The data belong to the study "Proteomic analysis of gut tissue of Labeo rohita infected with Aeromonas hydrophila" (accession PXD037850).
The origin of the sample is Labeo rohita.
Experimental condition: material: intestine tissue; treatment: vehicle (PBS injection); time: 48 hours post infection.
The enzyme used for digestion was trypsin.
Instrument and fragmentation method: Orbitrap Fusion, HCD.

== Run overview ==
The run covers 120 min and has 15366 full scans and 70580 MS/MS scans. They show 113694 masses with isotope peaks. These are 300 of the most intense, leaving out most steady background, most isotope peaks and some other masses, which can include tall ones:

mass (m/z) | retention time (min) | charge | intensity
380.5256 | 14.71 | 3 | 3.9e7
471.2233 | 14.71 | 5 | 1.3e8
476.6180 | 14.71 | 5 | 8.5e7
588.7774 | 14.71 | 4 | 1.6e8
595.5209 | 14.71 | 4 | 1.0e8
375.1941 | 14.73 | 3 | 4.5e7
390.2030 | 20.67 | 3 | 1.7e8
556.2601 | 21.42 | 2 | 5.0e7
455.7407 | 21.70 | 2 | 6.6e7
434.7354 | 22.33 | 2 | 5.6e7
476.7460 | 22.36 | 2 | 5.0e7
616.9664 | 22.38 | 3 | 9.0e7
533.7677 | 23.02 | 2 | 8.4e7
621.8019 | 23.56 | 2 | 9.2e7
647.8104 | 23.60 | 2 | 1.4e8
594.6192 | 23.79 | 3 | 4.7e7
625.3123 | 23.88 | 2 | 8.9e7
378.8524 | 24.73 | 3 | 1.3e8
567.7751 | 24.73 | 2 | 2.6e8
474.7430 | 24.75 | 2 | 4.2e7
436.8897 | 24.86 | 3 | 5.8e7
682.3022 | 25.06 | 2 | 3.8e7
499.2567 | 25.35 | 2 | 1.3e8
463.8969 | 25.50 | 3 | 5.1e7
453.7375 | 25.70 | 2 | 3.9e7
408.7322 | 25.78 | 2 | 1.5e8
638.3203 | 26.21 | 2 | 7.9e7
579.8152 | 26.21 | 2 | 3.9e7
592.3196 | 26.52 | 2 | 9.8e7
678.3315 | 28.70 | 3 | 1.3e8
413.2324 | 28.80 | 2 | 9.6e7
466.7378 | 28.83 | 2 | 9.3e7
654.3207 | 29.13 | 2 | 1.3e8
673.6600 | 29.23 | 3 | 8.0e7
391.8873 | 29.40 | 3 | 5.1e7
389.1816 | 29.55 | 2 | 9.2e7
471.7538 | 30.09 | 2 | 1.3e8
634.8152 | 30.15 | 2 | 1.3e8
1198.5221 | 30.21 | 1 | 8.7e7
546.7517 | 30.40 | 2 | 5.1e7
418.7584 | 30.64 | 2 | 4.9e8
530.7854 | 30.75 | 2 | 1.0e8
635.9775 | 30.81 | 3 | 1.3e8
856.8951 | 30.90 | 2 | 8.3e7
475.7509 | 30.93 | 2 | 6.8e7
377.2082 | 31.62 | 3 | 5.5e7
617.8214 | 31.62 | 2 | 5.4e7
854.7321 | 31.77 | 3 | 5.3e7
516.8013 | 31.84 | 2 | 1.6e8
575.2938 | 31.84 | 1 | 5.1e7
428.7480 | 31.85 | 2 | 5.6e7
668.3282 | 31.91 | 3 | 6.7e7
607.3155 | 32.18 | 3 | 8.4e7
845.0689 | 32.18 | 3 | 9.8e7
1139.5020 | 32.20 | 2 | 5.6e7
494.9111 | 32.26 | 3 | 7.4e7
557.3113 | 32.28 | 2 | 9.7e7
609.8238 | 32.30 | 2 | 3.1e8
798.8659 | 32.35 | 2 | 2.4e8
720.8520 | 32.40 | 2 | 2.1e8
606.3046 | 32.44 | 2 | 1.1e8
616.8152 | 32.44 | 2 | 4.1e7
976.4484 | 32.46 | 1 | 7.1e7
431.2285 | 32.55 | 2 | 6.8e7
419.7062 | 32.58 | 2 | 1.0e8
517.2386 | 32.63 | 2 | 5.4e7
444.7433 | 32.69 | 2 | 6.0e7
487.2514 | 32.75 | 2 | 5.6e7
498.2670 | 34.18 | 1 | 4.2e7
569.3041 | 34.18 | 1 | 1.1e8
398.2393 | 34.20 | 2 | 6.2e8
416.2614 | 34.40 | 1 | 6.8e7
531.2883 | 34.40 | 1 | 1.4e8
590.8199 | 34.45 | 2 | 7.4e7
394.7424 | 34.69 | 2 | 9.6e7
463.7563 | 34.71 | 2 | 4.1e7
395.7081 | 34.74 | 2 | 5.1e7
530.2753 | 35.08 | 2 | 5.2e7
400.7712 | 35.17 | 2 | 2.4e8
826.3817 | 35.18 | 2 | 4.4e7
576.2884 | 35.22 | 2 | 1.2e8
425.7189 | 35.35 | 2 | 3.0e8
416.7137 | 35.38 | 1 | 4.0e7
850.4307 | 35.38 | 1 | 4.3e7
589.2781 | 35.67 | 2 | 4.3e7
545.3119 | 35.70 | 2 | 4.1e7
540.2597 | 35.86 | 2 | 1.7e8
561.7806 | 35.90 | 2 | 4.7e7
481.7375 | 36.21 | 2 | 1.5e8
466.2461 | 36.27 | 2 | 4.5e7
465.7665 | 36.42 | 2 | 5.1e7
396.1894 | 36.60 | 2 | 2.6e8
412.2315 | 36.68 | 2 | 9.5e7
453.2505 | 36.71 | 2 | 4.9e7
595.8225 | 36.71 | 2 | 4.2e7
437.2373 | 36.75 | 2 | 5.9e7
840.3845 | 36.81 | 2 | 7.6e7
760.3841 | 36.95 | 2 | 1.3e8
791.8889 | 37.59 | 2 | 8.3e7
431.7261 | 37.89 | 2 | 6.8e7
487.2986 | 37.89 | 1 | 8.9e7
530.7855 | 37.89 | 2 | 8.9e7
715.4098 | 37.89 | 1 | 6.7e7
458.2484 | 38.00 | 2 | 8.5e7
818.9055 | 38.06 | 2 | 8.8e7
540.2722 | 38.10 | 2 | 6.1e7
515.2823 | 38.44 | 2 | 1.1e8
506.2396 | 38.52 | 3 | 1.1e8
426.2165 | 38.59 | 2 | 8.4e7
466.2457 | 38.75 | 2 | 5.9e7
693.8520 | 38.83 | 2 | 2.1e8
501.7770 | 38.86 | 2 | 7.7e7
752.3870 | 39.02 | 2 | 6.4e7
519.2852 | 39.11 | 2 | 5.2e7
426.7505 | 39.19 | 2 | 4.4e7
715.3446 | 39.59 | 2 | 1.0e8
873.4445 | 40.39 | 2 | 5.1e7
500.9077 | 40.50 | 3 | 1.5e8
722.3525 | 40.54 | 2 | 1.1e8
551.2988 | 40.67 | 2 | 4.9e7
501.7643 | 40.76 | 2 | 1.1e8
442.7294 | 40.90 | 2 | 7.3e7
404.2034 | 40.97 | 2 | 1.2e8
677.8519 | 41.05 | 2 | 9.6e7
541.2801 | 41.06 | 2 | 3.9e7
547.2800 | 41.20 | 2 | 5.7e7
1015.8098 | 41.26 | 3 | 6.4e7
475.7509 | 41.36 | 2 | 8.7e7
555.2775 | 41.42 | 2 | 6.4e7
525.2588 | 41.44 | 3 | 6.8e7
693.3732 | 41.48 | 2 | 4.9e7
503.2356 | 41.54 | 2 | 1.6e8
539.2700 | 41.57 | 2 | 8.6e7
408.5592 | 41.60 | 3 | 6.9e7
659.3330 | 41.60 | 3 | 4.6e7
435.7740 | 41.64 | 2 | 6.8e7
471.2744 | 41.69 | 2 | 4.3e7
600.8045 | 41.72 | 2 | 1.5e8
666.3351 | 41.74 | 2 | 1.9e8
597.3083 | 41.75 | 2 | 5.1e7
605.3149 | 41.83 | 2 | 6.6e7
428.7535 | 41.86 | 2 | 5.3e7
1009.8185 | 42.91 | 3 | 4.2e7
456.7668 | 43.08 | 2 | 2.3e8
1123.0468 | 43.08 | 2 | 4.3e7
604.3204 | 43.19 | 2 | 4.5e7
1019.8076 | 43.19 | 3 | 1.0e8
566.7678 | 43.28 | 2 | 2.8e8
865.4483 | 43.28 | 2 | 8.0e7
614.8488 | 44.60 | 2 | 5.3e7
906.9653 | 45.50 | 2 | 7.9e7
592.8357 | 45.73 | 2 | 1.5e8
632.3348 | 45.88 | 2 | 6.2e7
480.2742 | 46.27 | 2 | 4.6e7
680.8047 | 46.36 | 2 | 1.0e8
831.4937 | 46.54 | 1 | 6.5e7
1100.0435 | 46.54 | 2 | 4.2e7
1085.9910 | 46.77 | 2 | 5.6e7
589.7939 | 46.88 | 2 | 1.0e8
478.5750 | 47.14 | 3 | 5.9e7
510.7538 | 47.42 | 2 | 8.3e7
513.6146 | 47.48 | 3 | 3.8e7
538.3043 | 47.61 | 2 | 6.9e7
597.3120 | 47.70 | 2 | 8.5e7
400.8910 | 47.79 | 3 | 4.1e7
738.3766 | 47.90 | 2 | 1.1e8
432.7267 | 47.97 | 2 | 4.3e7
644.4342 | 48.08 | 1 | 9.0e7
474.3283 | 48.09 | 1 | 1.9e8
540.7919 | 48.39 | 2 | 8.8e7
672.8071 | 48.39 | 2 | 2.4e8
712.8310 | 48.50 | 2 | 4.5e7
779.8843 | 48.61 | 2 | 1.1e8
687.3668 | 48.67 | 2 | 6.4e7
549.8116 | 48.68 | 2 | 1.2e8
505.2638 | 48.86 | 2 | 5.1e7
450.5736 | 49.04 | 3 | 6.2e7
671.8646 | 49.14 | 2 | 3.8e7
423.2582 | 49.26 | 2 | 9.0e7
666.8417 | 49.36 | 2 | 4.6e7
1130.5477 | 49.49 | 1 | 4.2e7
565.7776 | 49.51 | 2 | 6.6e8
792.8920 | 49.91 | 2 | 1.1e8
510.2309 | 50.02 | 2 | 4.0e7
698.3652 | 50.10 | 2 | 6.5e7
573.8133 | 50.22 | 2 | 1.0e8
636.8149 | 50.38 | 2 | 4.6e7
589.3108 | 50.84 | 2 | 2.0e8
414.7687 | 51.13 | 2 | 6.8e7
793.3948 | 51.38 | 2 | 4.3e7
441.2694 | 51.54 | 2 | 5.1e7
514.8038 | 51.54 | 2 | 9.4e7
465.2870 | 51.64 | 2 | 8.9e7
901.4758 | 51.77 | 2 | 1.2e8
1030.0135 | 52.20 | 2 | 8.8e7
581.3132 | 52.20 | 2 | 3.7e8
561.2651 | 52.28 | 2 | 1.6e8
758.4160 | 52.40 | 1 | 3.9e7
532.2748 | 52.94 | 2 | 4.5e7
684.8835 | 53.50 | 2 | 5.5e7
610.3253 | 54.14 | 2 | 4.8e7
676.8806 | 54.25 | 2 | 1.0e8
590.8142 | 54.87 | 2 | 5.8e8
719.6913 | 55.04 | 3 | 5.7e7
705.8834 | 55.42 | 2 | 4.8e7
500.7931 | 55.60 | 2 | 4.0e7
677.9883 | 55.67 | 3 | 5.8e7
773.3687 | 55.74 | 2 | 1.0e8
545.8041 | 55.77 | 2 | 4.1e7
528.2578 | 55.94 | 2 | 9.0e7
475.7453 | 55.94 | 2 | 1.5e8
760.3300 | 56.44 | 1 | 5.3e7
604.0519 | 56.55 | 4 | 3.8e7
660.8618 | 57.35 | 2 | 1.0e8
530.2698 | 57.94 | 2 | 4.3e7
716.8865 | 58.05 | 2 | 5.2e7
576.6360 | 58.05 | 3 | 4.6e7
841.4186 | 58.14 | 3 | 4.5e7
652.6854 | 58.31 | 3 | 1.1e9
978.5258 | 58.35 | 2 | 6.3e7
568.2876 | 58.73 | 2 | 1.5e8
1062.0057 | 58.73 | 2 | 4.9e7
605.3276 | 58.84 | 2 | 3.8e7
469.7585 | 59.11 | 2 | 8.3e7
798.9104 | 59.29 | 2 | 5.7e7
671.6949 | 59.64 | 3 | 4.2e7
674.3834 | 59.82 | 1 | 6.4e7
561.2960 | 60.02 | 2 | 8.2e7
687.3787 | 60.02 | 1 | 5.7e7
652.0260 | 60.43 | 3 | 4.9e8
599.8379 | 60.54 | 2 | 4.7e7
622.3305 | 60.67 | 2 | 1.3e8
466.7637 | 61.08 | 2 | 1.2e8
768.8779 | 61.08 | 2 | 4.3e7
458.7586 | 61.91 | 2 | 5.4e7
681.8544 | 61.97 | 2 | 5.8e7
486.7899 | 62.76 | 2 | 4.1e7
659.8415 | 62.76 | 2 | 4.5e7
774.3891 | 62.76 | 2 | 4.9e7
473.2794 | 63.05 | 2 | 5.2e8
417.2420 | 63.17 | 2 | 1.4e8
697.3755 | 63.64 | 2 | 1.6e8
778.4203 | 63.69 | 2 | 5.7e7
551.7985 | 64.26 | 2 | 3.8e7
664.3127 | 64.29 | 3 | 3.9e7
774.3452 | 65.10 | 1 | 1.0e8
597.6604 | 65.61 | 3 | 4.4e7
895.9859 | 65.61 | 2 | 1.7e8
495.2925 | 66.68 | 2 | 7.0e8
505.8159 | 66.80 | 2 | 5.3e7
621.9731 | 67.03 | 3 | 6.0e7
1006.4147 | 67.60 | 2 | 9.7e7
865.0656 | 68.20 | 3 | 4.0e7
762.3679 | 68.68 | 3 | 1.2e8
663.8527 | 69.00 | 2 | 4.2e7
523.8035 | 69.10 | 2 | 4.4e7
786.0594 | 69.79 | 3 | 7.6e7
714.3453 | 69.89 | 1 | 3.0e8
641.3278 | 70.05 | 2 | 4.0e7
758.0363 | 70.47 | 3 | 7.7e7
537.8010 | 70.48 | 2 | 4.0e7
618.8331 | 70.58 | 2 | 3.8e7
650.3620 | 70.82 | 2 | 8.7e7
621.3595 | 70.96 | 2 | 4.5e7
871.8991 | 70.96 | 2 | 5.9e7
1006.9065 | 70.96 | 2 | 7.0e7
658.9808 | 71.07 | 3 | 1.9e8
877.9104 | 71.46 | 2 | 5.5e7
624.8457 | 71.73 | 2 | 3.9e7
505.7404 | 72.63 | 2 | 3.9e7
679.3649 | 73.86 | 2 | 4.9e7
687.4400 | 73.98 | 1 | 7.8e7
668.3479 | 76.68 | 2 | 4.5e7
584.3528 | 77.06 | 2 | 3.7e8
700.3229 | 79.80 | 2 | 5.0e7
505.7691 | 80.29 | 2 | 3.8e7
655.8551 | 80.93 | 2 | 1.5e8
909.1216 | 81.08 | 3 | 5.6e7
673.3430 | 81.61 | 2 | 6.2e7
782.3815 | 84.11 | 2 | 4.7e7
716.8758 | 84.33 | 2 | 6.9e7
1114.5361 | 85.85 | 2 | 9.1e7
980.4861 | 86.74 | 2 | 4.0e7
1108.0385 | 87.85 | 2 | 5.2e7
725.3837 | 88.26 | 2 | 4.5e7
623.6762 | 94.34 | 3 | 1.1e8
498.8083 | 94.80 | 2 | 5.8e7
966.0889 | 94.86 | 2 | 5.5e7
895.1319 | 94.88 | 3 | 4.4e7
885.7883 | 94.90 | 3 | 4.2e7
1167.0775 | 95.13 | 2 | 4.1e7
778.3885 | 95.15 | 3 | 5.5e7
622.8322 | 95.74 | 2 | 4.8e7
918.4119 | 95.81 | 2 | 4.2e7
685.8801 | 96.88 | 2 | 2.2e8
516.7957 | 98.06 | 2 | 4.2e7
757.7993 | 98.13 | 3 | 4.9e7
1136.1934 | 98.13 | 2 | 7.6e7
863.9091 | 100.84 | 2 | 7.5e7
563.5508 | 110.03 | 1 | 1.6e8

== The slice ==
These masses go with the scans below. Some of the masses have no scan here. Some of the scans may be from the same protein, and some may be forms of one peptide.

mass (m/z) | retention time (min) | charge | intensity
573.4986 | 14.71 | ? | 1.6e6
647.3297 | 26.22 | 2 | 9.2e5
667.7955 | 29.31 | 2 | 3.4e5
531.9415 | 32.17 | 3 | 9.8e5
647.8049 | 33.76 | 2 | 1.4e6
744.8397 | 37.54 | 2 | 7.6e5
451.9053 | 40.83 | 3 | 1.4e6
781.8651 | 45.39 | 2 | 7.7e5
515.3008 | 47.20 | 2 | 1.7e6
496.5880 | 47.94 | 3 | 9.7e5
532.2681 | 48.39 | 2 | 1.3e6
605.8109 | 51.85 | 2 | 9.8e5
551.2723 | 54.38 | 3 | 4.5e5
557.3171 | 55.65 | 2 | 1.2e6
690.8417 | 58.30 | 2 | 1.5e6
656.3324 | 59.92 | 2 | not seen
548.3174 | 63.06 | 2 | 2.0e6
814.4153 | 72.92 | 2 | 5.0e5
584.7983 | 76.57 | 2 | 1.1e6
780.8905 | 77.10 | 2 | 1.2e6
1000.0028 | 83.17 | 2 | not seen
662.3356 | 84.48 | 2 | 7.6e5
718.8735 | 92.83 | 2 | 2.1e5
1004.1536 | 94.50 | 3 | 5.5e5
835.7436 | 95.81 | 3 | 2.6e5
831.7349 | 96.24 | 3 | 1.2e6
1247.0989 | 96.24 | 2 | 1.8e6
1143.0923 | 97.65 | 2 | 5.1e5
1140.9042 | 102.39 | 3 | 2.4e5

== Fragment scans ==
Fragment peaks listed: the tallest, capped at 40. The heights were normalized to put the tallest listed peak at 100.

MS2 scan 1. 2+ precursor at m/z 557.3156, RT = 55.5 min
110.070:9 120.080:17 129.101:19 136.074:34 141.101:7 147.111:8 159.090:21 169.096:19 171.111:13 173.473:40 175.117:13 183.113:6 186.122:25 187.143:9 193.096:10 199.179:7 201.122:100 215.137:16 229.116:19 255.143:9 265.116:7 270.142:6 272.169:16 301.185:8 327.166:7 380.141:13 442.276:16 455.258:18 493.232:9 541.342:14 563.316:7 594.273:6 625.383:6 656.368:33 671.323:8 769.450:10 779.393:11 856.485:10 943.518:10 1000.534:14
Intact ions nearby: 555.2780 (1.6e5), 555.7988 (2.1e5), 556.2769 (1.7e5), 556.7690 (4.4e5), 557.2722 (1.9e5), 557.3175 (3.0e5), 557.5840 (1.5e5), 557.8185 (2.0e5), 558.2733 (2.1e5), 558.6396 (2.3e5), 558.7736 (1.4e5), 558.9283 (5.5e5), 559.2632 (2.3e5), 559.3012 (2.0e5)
Best match: LGSSIDVAVPR (confidence 99%)
Source protein: Far upstream element-binding 3-like isoform X1 (ROHU_022662, A0A498MUZ4)
Labelled peaks:
y1: 175.117
y2: 272.169
y4: 442.276
y5: 541.342
y6: 656.368
y7: 769.450
y8: 856.485
y9: 943.518
y10: 1000.534
b2: 171.111
y2-NH3: 255.143
b4-H2O: 327.166

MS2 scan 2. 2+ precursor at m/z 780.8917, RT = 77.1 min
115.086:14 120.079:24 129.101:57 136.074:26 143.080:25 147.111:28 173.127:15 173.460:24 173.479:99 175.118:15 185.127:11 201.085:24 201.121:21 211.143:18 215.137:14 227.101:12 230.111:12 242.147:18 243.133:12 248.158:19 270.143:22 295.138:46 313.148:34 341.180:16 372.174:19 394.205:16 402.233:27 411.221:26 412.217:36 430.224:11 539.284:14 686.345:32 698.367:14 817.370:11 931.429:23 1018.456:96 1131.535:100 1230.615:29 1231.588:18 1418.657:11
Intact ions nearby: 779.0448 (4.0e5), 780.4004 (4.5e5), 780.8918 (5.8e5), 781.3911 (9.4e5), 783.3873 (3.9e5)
Best match: AASTVLSNMFQYTK (confidence 99%)
Source protein: Plakophilin-3 (H4Q32_001537, A0ABQ8MIE4)
Labelled peaks:
y1: 147.111
y2: 248.158
y3: 411.221
y4: 539.284
y5: 686.345
y7: 931.429
y8: 1018.456
y9: 1131.535
y10: 1230.615
b2: 143.080
b3: 230.111
b5: 430.224
y1-H2O: 129.101
b4-H2O: 313.148
b5-H2O: 412.217
a2: 115.086
a5: 402.233
int TV-CO: 173.127
int TV: 201.121
imm F: 120.079
imm Y: 136.074

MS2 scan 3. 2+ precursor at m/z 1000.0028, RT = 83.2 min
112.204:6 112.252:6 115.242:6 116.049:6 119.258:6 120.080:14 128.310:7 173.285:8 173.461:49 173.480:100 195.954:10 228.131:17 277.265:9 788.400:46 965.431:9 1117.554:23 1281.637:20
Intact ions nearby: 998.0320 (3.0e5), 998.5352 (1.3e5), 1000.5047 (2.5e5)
Best match: NLSYQLYSEIPASVQMR (confidence 60%)
Source protein: Plakophilin-3 (H4Q32_001537, A0ABQ8MIE4), if the peptide is right
Labelled peaks:
y7: 788.400
y10: 1117.554
b2: 228.131

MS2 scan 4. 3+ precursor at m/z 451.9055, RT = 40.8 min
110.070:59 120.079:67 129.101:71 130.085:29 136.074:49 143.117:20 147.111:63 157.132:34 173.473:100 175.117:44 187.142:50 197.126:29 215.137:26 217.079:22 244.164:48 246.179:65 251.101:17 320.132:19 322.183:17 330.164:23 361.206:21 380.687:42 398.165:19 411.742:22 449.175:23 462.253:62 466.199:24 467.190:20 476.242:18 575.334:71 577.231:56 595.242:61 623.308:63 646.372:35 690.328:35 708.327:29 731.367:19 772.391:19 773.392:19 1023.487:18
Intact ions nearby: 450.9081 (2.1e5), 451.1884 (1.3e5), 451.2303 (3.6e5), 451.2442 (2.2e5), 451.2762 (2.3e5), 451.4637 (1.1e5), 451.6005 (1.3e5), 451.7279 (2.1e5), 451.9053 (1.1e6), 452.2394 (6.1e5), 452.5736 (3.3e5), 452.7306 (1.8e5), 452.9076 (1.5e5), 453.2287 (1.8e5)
Best match: EAHEQLAITDVK (confidence 99%)
Source protein: Nucleolar protein 58 (H4Q32_011804, A0ABQ8MKC3)
Labelled peaks:
y1: 147.111
y2: 246.179
y3: 361.206
y4: 462.253
y5: 575.334
y6: 646.372
b5: 595.242
b6: 708.327
y1-H2O: 129.101
y1-NH3: 130.085
b3-H2O: 320.132
b4-H2O: 449.175
b5-H2O: 577.231
int IT-CO: 187.142
int IT-H2O: 197.126
int IT: 215.137
int TD: 217.079
int ITD: 330.164
int AHEQ: 466.199
imm H: 110.070

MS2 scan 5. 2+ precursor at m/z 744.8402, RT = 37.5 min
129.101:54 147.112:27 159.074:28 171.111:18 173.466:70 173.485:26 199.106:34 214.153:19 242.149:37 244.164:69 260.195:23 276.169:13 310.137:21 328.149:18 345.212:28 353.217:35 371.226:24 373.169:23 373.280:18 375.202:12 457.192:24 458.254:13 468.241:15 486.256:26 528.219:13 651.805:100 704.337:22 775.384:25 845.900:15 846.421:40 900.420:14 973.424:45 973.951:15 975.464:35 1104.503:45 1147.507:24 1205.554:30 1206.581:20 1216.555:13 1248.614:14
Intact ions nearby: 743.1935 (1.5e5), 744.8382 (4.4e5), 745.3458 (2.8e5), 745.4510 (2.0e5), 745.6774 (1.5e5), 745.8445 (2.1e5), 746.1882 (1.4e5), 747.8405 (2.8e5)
Best match: DAPTEEAAETETPK (confidence 99%)
Source protein: Nucleolar protein 58 (H4Q32_011804, A0ABQ8MKC3)
Labelled peaks:
y1: 147.112
y2: 244.164
y3: 345.212
y6: 704.337
y7: 775.384
y8: 846.421
y9: 975.464
y10: 1104.503
y11: 1205.554
y12(2+): 651.805
y1-H2O: 129.101
a2: 159.074
int PTE-H2O: 310.137
int PTE: 328.149
int AAET: 373.169
int PTEE: 457.192

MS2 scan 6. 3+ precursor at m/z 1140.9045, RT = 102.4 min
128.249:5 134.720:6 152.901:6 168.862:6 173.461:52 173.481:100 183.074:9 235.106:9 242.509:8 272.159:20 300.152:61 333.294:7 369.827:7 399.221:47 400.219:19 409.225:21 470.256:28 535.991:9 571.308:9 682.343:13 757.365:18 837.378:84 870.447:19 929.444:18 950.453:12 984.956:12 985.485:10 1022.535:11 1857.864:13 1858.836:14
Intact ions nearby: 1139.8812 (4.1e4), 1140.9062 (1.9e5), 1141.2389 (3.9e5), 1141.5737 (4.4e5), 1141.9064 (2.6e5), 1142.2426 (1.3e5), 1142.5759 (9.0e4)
Best match: (ac)-SAVVATEGLFFSALQPSTSVTTYAIPTDDHPR (confidence 90%)
Source protein: Plakophilin-3 (H4Q32_001537, A0ABQ8MIE4)
Labelled peaks:
y3: 409.225
y7: 837.378
y8: 950.453
y17: 1857.864
y17(2+): 929.444
b3: 300.152
b4: 399.221
b5: 470.256
b6: 571.308
b8: 757.365
b9: 870.447
y18-NH3(2+): 984.956
b2-H2O: 183.074
a3: 272.159
int FS: 235.106

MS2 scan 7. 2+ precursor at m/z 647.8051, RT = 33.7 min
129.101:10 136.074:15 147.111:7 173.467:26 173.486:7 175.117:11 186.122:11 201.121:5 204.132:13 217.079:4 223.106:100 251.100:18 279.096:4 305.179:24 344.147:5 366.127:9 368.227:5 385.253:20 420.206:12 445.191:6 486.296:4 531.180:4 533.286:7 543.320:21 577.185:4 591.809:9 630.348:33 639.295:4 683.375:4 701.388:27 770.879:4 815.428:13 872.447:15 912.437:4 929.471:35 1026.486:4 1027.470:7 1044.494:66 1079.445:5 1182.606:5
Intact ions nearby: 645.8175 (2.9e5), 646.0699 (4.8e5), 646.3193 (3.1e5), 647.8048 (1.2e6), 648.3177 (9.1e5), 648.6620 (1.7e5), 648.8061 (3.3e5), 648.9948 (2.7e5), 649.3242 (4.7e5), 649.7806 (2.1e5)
Best match: SYDGGNASGTPIR (confidence 99%)
Source protein: Gamma-adducin isoform X1 (ROHU_012345, A0A498LDW5)
Labelled peaks:
y1: 175.117
y3: 385.253
y4: 486.296
y5: 543.320
y6: 630.348
y7: 701.388
y8: 815.428
y9: 872.447
y10: 929.471
y11: 1044.494
b2: 251.100
b3: 366.127
y3-NH3: 368.227
y7-H2O: 683.375
y10-NH3: 912.437
y11-H2O: 1026.486
y11-NH3: 1027.470
b6-NH3: 577.185
a2: 223.106
int YD: 279.096
imm Y: 136.074

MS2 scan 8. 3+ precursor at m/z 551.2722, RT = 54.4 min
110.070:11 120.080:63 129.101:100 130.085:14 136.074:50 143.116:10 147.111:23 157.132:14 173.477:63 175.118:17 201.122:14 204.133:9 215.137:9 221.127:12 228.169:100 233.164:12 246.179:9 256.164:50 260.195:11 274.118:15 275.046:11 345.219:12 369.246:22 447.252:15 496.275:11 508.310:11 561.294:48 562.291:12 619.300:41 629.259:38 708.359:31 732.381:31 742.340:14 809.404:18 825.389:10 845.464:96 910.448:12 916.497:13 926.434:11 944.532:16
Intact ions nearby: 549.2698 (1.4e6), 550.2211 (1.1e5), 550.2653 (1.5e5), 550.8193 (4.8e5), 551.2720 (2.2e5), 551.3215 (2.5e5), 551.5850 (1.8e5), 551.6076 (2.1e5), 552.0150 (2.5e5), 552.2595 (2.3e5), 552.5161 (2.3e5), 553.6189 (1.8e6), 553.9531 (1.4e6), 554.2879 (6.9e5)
Best match: DRNQDLTTFSEVAR (confidence 99%)
Source protein: Plakophilin-3 (H4Q32_001537, A0ABQ8MIE4)
Labelled peaks:
y1: 175.118
y3: 345.219
y5: 561.294
y6: 708.359
y7: 809.404
y8: 910.448
b5: 629.259
b6: 742.340
b7-H2O: 825.389
b8-H2O: 926.434
imm F: 120.080

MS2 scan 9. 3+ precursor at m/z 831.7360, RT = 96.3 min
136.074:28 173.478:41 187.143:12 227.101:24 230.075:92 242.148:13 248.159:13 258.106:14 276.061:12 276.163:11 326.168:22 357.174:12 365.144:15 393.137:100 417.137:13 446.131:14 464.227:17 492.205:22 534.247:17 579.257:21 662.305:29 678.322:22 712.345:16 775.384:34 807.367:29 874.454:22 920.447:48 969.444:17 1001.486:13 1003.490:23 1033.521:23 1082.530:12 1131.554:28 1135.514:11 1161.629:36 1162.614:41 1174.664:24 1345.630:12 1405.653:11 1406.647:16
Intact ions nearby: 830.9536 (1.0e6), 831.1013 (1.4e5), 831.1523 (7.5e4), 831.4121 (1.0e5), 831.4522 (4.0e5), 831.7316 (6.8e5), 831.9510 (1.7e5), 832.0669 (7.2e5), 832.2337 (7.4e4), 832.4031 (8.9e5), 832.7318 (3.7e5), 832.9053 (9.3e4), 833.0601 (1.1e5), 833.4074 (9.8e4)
Best match: DNYVPEVSALDQEIIEVDTDTK (confidence 90%)
Source protein: Small ribosomal subunit protein eS17 (ROHU_026873, A0A498MDL6)
Labelled peaks:
y2: 248.159
y4: 464.227
y5: 579.257
y6: 678.322
y7: 807.367
y8: 920.447
y9: 1033.521
y12: 1405.653
y18(2+): 1001.486
b2: 230.075
b3: 393.137
b4: 492.205
a3: 365.144
int PE: 227.101
int QE: 258.106
int VPE: 326.168
int LDQ: 357.174
imm Y: 136.074
y12 isotope: 1406.647
Probable second peptide in the scan: DC(cam)STVESQLQDVQEVLQEETR/3 at m/z 831.72, with b2 276.061, y2 276.163, y4 534.247, y5 662.305, y6 775.384, y7 874.454, y8 1003.490, y9 1131.554

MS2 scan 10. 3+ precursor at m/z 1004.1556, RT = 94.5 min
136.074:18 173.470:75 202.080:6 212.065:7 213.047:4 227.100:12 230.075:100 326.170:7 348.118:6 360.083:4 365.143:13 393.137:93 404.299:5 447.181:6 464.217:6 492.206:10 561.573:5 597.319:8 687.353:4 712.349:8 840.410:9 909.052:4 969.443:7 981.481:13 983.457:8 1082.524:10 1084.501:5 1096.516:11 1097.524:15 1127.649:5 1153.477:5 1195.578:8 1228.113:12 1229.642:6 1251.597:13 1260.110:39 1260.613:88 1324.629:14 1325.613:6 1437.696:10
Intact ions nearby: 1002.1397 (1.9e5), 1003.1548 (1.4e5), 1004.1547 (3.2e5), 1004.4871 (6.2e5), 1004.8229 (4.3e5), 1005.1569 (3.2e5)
Compared with scan 9, the neutral mass is about 517.26 Da heavier. Recurring here: scan 9's b2, b3 and b4. Shifted by that mass: scan 9's y4 to 981.481 (y8 here), y5 to 1096.516 (y9 here), y6 to 1195.578 (y10 here), y7 to 1324.629 (y11 here), y8 to 1437.696 (y12 here).
Best match: DNYVPEVSALDQEIIEVDTDTKEM(ox)LK (confidence 90%)
Source protein: Small ribosomal subunit protein eS17 (ROHU_026873, A0A498MDL6)
Labelled peaks:
y8: 981.481
y9: 1096.516
y10: 1195.578
y11: 1324.629
y12: 1437.696
y14(2+): 840.410
y19(2+): 1097.524
y22(2+): 1260.110
b2: 230.075
b3: 393.137
b4: 492.206
y11-CH4SO: 1260.613
y22-CH4SO(2+): 1228.113
y22-NH3(2+): 1251.597
b2-H2O: 212.065
b2-NH3: 213.047
a2: 202.080
a3: 365.143
int PE: 227.100
int VPE: 326.170
int PEVSAL: 597.319
imm Y: 136.074

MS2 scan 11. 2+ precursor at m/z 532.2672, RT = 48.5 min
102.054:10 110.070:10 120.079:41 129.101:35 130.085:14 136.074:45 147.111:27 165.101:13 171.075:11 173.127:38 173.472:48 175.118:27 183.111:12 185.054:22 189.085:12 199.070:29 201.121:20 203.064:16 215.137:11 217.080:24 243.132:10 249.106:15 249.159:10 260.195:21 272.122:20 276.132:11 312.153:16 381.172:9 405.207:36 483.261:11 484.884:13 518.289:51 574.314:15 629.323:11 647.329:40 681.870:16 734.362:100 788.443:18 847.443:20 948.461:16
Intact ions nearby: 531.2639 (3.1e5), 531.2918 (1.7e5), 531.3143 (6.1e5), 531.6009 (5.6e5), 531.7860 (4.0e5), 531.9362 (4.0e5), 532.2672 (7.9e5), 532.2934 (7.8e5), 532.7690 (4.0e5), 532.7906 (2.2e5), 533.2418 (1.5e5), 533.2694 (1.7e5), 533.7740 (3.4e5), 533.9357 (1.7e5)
Best match: ESLSELTER (confidence 99%)
Source protein: Plakophilin-3 (H4Q32_001537, A0ABQ8MIE4)
Labelled peaks:
y1: 175.118
y3: 405.207
y4: 518.289
y5: 647.329
y6: 734.362
y7: 847.443
b2: 217.080
y5-H2O: 629.323
b2-H2O: 199.070
b3-H2O: 312.153
a1: 102.054
a2: 189.085
int SL-CO: 173.127
int SL-H2O: 183.111
int SL: 201.121
int LT: 215.137
int EL: 243.132

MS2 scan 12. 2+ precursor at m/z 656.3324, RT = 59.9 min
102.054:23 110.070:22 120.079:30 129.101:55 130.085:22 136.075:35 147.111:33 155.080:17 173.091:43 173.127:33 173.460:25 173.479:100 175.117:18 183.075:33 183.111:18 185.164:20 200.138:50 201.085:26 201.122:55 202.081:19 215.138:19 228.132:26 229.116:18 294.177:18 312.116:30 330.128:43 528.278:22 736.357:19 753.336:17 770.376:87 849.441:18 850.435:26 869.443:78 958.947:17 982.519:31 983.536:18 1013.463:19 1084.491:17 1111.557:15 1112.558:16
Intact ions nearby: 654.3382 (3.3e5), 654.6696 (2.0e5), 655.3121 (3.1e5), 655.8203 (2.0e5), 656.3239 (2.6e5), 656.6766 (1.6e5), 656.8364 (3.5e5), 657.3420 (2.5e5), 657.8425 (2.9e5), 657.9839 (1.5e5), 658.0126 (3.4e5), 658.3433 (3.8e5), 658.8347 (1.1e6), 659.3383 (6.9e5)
Best match: EAELVNQYAFK (confidence 99%)
Source protein: Plakophilin-3 (H4Q32_001537, A0ABQ8MIE4)
Labelled peaks:
y1: 147.111
y2: 294.177
y4: 528.278
y6: 770.376
y7: 869.443
y8: 982.519
y9: 1111.557
b2: 201.085
b3: 330.128
y1-H2O: 129.101
y1-NH3: 130.085
y6-NH3: 753.336
b2-H2O: 183.075
b3-H2O: 312.116
a1: 102.054
a2: 173.091
imm F: 120.079
imm Y: 136.075
y9 isotope: 1112.558

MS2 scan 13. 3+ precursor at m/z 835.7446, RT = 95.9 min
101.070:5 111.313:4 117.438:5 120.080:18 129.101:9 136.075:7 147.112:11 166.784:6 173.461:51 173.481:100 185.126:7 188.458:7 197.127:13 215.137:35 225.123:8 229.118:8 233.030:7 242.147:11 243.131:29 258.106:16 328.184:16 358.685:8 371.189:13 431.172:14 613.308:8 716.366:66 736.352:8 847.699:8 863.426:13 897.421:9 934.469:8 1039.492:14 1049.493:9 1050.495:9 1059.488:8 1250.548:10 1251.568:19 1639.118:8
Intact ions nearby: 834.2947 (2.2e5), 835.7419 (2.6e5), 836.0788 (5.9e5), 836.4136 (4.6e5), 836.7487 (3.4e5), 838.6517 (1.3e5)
Best match: ELLQEVLDSDLSNDAFPFSTHK (confidence 90%)
Source protein: Sarcosine dehydrogenase, mitochondrial (ROHU_024288, A0A498MXH8)
Labelled peaks:
y1: 147.112
y6: 716.366
y6(2+): 358.685
y7: 863.426
y8: 934.469
y9: 1049.493
y11: 1250.548
y16(2+): 897.421
b2: 243.131
b5: 613.308
y1-H2O: 129.101
b2-H2O: 225.123
a2: 215.137
int VLD: 328.184
int LQE: 371.189
int LDSD: 431.172
imm Q: 101.070
imm F: 120.080
y9 isotope: 1050.495

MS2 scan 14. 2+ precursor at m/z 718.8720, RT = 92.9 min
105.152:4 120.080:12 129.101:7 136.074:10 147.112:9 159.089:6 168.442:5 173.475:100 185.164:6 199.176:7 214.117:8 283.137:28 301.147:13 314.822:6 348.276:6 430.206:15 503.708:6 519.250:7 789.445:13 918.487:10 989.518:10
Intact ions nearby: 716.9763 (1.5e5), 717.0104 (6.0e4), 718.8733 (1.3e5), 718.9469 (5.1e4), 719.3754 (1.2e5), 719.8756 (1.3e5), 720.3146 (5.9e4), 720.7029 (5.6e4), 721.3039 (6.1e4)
Best match: (carb)-GLSFAEASASNLVK (confidence 40%)
Source protein: Gamma-adducin isoform X1 (ROHU_012345, A0A498LDW5), if the peptide is right
Labelled peaks:
y1: 147.112
y8: 789.445
y9: 918.487
y10: 989.518
b2: 214.117
b3: 301.147
b5: 519.250
y1-H2O: 129.101
b3-H2O: 283.137
b4-H2O: 430.206
imm F: 120.080

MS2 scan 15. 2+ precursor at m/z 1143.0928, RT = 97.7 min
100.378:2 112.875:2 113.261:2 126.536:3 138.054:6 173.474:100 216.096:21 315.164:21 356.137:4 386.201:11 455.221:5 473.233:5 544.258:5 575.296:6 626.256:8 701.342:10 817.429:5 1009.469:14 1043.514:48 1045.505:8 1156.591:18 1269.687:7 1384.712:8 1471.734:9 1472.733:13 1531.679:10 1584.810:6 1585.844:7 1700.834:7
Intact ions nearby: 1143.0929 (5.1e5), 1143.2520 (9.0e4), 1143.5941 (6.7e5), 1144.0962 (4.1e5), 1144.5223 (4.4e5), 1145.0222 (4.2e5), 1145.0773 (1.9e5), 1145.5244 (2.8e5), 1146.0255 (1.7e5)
Best match: TNVASLDLSDILPEEIEAEVK (confidence 99%)
Source protein: Nucleolar protein 58 (H4Q32_011804, A0ABQ8MKC3)
Labelled peaks:
y5: 575.296
y7: 817.429
y9: 1043.514
y10: 1156.591
y11: 1269.687
y12: 1384.712
y13: 1471.734
y14: 1584.810
b2: 216.096
b3: 315.164
b4: 386.201
b5: 473.233
b7: 701.342
b5-H2O: 455.221
y13 isotope: 1472.733

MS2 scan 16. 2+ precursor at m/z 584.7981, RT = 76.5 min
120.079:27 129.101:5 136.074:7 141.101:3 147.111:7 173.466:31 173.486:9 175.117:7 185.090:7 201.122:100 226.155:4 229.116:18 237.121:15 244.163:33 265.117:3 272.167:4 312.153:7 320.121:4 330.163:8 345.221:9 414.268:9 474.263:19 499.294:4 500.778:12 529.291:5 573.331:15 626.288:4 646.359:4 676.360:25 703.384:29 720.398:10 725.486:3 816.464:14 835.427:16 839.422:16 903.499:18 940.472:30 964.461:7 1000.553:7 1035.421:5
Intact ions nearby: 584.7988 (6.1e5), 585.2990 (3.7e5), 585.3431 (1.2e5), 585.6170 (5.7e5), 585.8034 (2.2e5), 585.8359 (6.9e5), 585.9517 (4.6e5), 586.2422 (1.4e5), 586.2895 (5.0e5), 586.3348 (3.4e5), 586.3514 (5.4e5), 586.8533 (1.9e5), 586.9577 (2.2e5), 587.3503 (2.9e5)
Best match: DITYFDGLPK (confidence 99%)
Source protein: Plakophilin-3 (H4Q32_001537, A0ABQ8MIE4)
Labelled peaks:
y1: 147.111
y2: 244.163
y4: 414.268
y5: 529.291
y6: 676.360
y7: 839.422
y8: 940.472
b2: 229.116
b3: 330.163
y1-H2O: 129.101
y2-H2O: 226.155
b3-H2O: 312.153
a2: 201.122
int TY-CO: 237.121
int TY: 265.117
int FDG: 320.121
imm F: 120.079
imm Y: 136.074

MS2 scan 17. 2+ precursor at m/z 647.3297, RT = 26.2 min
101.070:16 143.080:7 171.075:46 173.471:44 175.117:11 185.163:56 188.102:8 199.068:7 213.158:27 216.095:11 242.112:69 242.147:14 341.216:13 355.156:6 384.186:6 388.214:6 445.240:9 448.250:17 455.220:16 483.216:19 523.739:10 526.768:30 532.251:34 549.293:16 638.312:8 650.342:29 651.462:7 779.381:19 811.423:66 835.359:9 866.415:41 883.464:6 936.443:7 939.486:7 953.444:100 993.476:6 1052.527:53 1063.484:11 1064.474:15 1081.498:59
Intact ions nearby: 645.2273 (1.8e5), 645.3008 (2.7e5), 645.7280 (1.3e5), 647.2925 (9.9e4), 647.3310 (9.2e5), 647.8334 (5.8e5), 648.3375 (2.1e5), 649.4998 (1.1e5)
Best match: VLQSSETTTATR (confidence 90%)
Source protein: Plakophilin-3 (H4Q32_001537, A0ABQ8MIE4)
Labelled peaks:
y1: 175.117
y4: 448.250
y5: 549.293
y6: 650.342
y7: 779.381
y8: 866.415
y9: 953.444
y10: 1081.498
b2: 213.158
b3: 341.216
y10-H2O: 1063.484
y10-NH3: 1064.474
y10-H2O(2+): 532.251
a2: 185.163
int QS-CO: 188.102
int QS: 216.095
int LQ: 242.147
imm Q: 101.070

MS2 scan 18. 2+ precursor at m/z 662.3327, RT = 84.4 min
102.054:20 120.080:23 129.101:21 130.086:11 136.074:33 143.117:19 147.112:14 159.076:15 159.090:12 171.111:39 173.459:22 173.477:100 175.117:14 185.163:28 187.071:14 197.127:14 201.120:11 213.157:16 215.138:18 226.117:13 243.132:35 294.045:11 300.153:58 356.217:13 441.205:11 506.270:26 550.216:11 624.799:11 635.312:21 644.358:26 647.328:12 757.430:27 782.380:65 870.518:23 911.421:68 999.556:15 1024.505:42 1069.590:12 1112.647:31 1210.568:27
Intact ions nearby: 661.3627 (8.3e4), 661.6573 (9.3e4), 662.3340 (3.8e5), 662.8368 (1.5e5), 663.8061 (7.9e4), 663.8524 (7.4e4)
Best match: LGELEFESLMR (confidence 99%)
Source protein: Gamma-adducin isoform X1 (ROHU_012345, A0A498LDW5)
Labelled peaks:
y1: 175.117
y4: 506.270
y5: 635.312
y6: 782.380
y7: 911.421
y8: 1024.505
y10: 1210.568
b2: 171.111
b3: 300.153
a2: 143.117
int GE-CO: 159.076
int GE: 187.071
int SL: 201.120
int EL-CO: 215.138
int EL: 243.132
imm E: 102.054
imm F: 120.080

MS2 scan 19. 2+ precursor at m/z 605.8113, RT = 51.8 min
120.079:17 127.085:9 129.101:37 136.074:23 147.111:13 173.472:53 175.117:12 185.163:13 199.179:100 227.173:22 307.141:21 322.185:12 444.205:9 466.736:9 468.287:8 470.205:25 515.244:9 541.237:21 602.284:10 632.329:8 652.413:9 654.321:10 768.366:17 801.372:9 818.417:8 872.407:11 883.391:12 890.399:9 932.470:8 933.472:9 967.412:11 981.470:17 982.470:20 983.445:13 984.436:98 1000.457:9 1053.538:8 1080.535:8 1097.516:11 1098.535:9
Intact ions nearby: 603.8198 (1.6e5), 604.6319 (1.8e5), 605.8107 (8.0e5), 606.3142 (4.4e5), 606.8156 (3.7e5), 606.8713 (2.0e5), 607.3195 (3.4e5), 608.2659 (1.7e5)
Best match: IITDNLAYC(cam)K (confidence 99%)
Source protein: Nucleolar protein 58 (H4Q32_011804, A0ABQ8MKC3)
Labelled peaks:
y1: 147.111
y2: 307.141
y3: 470.205
y4: 541.237
y5: 654.321
y6: 768.366
y7: 883.391
y8: 984.436
y9: 1097.516
b2: 227.173
y1-H2O: 129.101
y8-NH3: 967.412
a2: 199.179
int ITDN: 444.205
imm Y: 136.074

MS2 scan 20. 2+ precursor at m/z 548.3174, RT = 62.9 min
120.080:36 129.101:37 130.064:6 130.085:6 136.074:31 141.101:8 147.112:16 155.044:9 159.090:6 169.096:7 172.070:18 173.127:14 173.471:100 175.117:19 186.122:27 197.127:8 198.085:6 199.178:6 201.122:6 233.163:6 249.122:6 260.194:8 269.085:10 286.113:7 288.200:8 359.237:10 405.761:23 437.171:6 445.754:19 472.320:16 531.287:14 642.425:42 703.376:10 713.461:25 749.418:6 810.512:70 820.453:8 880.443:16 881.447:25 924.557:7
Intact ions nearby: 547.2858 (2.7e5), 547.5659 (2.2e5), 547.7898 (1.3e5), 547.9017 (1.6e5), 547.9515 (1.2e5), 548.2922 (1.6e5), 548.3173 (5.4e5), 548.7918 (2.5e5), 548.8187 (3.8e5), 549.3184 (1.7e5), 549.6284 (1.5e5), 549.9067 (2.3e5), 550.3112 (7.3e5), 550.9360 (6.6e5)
Best match: GNNPAGLLALR (confidence 99%)
Source protein: Gamma-adducin isoform X1 (ROHU_012345, A0A498LDW5)
Labelled peaks:
y1: 175.117
y2: 288.200
y3: 359.237
y4: 472.320
y6: 642.425
y7: 713.461
y8: 810.512
y8(2+): 405.761
y9: 924.557
b2: 172.070
b3: 286.113
b2-NH3: 155.044
b3-NH3: 269.085
b5-NH3: 437.171

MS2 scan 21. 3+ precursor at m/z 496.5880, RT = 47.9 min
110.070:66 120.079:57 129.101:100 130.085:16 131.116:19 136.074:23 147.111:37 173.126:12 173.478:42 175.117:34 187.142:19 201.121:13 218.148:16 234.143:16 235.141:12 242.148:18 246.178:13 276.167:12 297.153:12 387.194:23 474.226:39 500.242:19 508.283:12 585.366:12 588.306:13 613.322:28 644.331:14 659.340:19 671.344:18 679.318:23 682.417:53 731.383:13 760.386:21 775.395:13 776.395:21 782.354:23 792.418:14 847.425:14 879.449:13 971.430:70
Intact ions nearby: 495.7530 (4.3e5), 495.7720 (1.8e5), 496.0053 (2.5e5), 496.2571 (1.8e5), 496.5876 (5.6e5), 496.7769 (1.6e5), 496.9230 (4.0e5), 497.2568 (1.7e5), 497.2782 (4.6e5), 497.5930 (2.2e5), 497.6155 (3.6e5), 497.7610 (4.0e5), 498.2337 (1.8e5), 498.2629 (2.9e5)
Best match: IQFKPDDGISPDR (confidence 99%)
Source protein: Far upstream element-binding 3-like isoform X1 (ROHU_022662, A0A498MUZ4)
Labelled peaks:
y1: 175.117
y3: 387.194
y4: 474.226
y6: 644.331
y9: 971.430
b2: 242.148
y12-NH3(2+): 679.318
imm F: 120.079

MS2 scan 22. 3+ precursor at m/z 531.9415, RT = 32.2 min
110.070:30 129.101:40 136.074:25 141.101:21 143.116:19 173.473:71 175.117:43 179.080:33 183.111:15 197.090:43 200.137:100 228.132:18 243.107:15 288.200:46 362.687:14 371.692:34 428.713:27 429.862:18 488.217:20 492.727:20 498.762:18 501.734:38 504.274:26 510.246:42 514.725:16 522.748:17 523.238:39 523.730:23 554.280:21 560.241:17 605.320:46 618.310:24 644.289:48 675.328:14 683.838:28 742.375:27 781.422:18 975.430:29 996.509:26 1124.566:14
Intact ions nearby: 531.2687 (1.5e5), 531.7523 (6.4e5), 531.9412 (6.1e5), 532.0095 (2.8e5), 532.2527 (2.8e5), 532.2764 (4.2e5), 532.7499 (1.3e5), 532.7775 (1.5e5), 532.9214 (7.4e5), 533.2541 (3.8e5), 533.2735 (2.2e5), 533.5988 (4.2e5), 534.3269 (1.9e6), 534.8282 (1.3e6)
Best match: NINQQSGAHVELQR (confidence 90%)
Source protein: Far upstream element-binding 3-like isoform X1 (ROHU_022662, A0A498MUZ4)
Labelled peaks:
y1: 175.117
y6: 781.422
y9: 996.509
y9(2+): 498.762
y10: 1124.566
y12(2+): 683.838
b2: 228.132
y10-NH3(2+): 554.280
y11-NH3(2+): 618.310
y12-NH3(2+): 675.328
a2: 200.137
imm H: 110.070

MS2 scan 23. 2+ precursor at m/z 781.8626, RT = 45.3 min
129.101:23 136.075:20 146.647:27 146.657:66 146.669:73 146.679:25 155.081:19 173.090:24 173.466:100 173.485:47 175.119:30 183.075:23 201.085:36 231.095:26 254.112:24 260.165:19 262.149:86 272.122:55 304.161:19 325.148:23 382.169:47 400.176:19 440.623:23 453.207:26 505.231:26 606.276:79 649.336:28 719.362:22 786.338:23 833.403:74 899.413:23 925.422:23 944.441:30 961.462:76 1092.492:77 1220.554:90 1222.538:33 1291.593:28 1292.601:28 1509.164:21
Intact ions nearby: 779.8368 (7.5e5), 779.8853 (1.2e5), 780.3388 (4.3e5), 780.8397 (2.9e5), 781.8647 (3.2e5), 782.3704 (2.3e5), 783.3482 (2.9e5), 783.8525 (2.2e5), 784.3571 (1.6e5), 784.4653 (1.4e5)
Best match: EAAAGAMQNITAGDSR (confidence 99%)
Source protein: Plakophilin-3 (H4Q32_001537, A0ABQ8MIE4)
Labelled peaks:
y1: 175.119
y2: 262.149
y5: 505.231
y6: 606.276
y7: 719.362
y8: 833.403
y9: 961.462
y10: 1092.492
y12: 1220.554
y13: 1291.593
b2: 201.085
b3: 272.122
b5: 400.176
y9-NH3: 944.441
b2-H2O: 183.075
b3-H2O: 254.112
b4-H2O: 325.148
b5-H2O: 382.169
b6-H2O: 453.207
a2: 173.090
y13 isotope: 1292.601

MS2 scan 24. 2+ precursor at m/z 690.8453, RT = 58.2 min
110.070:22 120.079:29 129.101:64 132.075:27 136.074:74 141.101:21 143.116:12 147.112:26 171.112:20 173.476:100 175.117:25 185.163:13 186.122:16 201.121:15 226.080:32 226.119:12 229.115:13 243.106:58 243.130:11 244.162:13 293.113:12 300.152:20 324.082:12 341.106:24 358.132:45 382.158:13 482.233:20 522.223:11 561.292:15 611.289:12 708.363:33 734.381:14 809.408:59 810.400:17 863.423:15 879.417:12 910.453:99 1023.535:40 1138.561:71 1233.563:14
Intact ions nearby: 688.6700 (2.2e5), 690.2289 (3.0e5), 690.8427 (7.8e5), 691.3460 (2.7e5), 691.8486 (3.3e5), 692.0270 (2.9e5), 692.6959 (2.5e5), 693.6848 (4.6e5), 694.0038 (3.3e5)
Against scan 8, this peptide measures about 271.12 Da lighter. The peaks in common include that scan's y1, y5, y6, y7 and y8. Shifted by that mass: scan 8's b5 to 358.132 (b3 here).
Best match: NQDLTTFSEVAR (confidence 90%)
Source protein: Plakophilin-3 (H4Q32_001537, A0ABQ8MIE4)
Labelled peaks:
y1: 175.117
y5: 561.292
y6: 708.363
y7: 809.408
y8: 910.453
y9: 1023.535
y10: 1138.561
b2: 243.106
b3: 358.132
b2-NH3: 226.080
b3-NH3: 341.106
int VA-CO: 143.116
int VA: 171.112
int DL-CO: 201.121
int DL: 229.115
int EVA: 300.152
imm F: 120.079

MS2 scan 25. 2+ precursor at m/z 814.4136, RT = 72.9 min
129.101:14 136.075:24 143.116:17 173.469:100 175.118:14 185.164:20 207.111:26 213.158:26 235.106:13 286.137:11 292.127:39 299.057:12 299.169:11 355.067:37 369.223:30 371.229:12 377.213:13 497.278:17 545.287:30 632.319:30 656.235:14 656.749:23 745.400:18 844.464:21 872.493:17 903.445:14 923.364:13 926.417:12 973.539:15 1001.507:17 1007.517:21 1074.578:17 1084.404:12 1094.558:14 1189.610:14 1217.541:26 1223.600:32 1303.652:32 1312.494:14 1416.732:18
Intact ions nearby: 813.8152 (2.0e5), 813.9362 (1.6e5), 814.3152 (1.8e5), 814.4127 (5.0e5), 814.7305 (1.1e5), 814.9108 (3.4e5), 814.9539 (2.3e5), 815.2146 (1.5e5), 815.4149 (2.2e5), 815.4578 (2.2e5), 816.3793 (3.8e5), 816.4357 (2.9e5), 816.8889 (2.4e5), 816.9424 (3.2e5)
Best match: AYGIESYVLSPAETK (confidence 99%)
Source protein: Sarcosine dehydrogenase, mitochondrial (ROHU_024288, A0A498MXH8)
Labelled peaks:
y5: 545.287
y6: 632.319
y7: 745.400
y8: 844.464
y9: 1007.517
y10: 1094.558
y11: 1223.600
b2: 235.106
b3: 292.127
y1-H2O: 129.101
a2: 207.111
imm Y: 136.075
Probable second peptide in the scan: LVINDTTYLVQPPR/2 at m/z 814.96, with y1 175.118, b2 213.158, y3 369.223, y4 497.278, y7 872.493, y8 973.539, y9 1074.578, y10 1189.610, y11 1303.652, y12 1416.732

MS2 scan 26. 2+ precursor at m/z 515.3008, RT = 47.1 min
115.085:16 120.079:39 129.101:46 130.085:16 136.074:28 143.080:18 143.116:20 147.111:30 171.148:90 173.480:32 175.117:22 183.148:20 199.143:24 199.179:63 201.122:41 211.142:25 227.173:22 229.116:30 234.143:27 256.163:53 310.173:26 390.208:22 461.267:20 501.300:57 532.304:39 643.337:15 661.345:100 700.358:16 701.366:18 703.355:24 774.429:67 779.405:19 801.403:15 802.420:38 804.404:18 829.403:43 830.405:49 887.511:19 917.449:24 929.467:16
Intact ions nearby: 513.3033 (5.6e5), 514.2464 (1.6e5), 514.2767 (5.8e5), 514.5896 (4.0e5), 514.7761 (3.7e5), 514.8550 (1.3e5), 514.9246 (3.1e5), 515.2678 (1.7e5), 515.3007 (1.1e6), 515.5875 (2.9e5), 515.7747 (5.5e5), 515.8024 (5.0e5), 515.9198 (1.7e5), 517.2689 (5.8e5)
Best match: AALIEAGGISK (confidence 99%)
Source protein: Plakophilin-3 (H4Q32_001537, A0ABQ8MIE4)
Labelled peaks:
y1: 147.111
y2: 234.143
y5: 461.267
y6: 532.304
y7: 661.345
y8: 774.429
y9: 887.511
b2: 143.080
b3: 256.163
y1-H2O: 129.101
y1-NH3: 130.085
y7-H2O: 643.337
a2: 115.085

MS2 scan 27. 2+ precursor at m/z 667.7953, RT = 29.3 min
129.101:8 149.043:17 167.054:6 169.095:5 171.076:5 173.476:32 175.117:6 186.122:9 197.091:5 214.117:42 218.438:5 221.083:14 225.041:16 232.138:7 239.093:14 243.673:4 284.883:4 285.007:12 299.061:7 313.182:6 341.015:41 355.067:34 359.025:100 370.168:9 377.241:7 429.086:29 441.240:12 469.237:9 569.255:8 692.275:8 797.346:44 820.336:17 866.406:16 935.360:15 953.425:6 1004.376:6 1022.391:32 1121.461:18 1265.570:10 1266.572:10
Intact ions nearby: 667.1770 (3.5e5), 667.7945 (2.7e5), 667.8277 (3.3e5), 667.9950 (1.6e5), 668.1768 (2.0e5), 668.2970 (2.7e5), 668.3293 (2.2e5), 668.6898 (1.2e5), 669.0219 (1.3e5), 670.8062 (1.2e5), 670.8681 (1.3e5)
Best match: VNVSDGASEEN(deam)GR (confidence 90%)
Source protein: Gamma-adducin isoform X1 (ROHU_012345, A0A498LDW5)
Labelled peaks:
y1: 175.117
y2: 232.138
y6: 692.275
y8: 820.336
y9: 935.360
y10: 1022.391
y11: 1121.461
b2: 214.117
b3: 313.182
y10-H2O: 1004.376
b2-NH3: 197.091
a2: 186.122

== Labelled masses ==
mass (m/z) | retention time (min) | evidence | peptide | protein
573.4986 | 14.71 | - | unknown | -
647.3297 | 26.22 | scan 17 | VLQSSETTTATR | Plakophilin-3 (A0ABQ8MIE4)
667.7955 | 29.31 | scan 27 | VNVSDGASEEN(deam)GR | Gamma-adducin isoform X1 (A0A498LDW5)
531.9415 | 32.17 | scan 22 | NINQQSGAHVELQR | Far upstream element-binding 3-like isoform X1 (A0A498MUZ4)
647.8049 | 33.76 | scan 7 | SYDGGNASGTPIR | Gamma-adducin isoform X1 (A0A498LDW5)
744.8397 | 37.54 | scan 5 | DAPTEEAAETETPK | Nucleolar protein 58 (A0ABQ8MKC3)
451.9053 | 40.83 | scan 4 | EAHEQLAITDVK | Nucleolar protein 58 (A0ABQ8MKC3)
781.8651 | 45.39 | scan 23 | EAAAGAMQNITAGDSR | Plakophilin-3 (A0ABQ8MIE4)
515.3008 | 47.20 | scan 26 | AALIEAGGISK | Plakophilin-3 (A0ABQ8MIE4)
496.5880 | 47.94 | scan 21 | IQFKPDDGISPDR | Far upstream element-binding 3-like isoform X1 (A0A498MUZ4)
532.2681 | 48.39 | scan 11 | ESLSELTER | Plakophilin-3 (A0ABQ8MIE4)
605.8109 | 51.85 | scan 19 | IITDNLAYC(cam)K | Nucleolar protein 58 (A0ABQ8MKC3)
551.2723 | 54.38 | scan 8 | DRNQDLTTFSEVAR | Plakophilin-3 (A0ABQ8MIE4)
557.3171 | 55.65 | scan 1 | LGSSIDVAVPR | Far upstream element-binding 3-like isoform X1 (A0A498MUZ4)
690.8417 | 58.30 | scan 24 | NQDLTTFSEVAR | Plakophilin-3 (A0ABQ8MIE4)
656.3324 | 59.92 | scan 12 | EAELVNQYAFK | Plakophilin-3 (A0ABQ8MIE4)
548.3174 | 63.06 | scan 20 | GNNPAGLLALR | Gamma-adducin isoform X1 (A0A498LDW5)
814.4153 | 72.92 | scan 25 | AYGIESYVLSPAETK | Sarcosine dehydrogenase, mitochondrial (A0A498MXH8)
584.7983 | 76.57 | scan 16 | DITYFDGLPK | Plakophilin-3 (A0ABQ8MIE4)
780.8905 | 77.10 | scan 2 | AASTVLSNMFQYTK | Plakophilin-3 (A0ABQ8MIE4)
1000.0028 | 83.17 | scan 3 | NLSYQLYSEIPASVQMR (uncertain) | Plakophilin-3 (A0ABQ8MIE4), if the peptide is right
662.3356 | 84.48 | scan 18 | LGELEFESLMR | Gamma-adducin isoform X1 (A0A498LDW5)
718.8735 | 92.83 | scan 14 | (carb)-GLSFAEASASNLVK (only a guess) | Gamma-adducin isoform X1 (A0A498LDW5), if the peptide is right
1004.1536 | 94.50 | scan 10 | DNYVPEVSALDQEIIEVDTDTKEM(ox)LK | Small ribosomal subunit protein eS17 (A0A498MDL6)
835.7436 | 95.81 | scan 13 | ELLQEVLDSDLSNDAFPFSTHK | Sarcosine dehydrogenase, mitochondrial (A0A498MXH8)
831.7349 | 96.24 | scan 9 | DNYVPEVSALDQEIIEVDTDTK | Small ribosomal subunit protein eS17 (A0A498MDL6)
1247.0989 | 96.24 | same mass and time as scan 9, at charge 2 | DNYVPEVSALDQEIIEVDTDTK | Small ribosomal subunit protein eS17 (A0A498MDL6)
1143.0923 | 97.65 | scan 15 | TNVASLDLSDILPEEIEAEVK | Nucleolar protein 58 (A0ABQ8MKC3)
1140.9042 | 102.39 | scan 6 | (ac)-SAVVATEGLFFSALQPSTSVTTYAIPTDDHPR | Plakophilin-3 (A0ABQ8MIE4)

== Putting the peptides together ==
- Scans 1, 21 and 22: 3 peptides of Far upstream element-binding 3-like isoform X1 (ROHU_022662, A0A498MUZ4). These scans cover residues 267-277, 302-314 and 394-407 of its 501 residues.
- Scans 2, 6, 8, 11, 12, 16, 17, 23, 24 and 26: 10 peptides of Plakophilin-3 (H4Q32_001537, A0ABQ8MIE4). These scans cover residues 2-33, 194-204, 371-381, 417-425, 551-564, 584-611, 708-717 and 737-750 of its 770 residues. Scan 3 may belong here too.
- Scans 4, 5, 15 and 19: 4 peptides of Nucleolar protein 58 (H4Q32_011804, A0ABQ8MKC3). These scans cover residues 122-133, 237-246, 255-275 and 498-511 of its 587 residues.
- Scans 7, 18, 20 and 27: 4 peptides of Gamma-adducin isoform X1 (ROHU_012345, A0A498LDW5). These scans cover residues 82-92, 363-373, 446-458 and 466-478 of its 682 residues. Scan 14 may belong here too.
- Scans 9 and 10: 2 peptides of Small ribosomal subunit protein eS17 (ROHU_026873, A0A498MDL6). These scans cover residues 82-107 of its 134 residues.
- Scans 13 and 25: 2 peptides of Sarcosine dehydrogenase, mitochondrial (ROHU_024288, A0A498MXH8). These scans cover residues 171-185 and 689-710 of its 916 residues.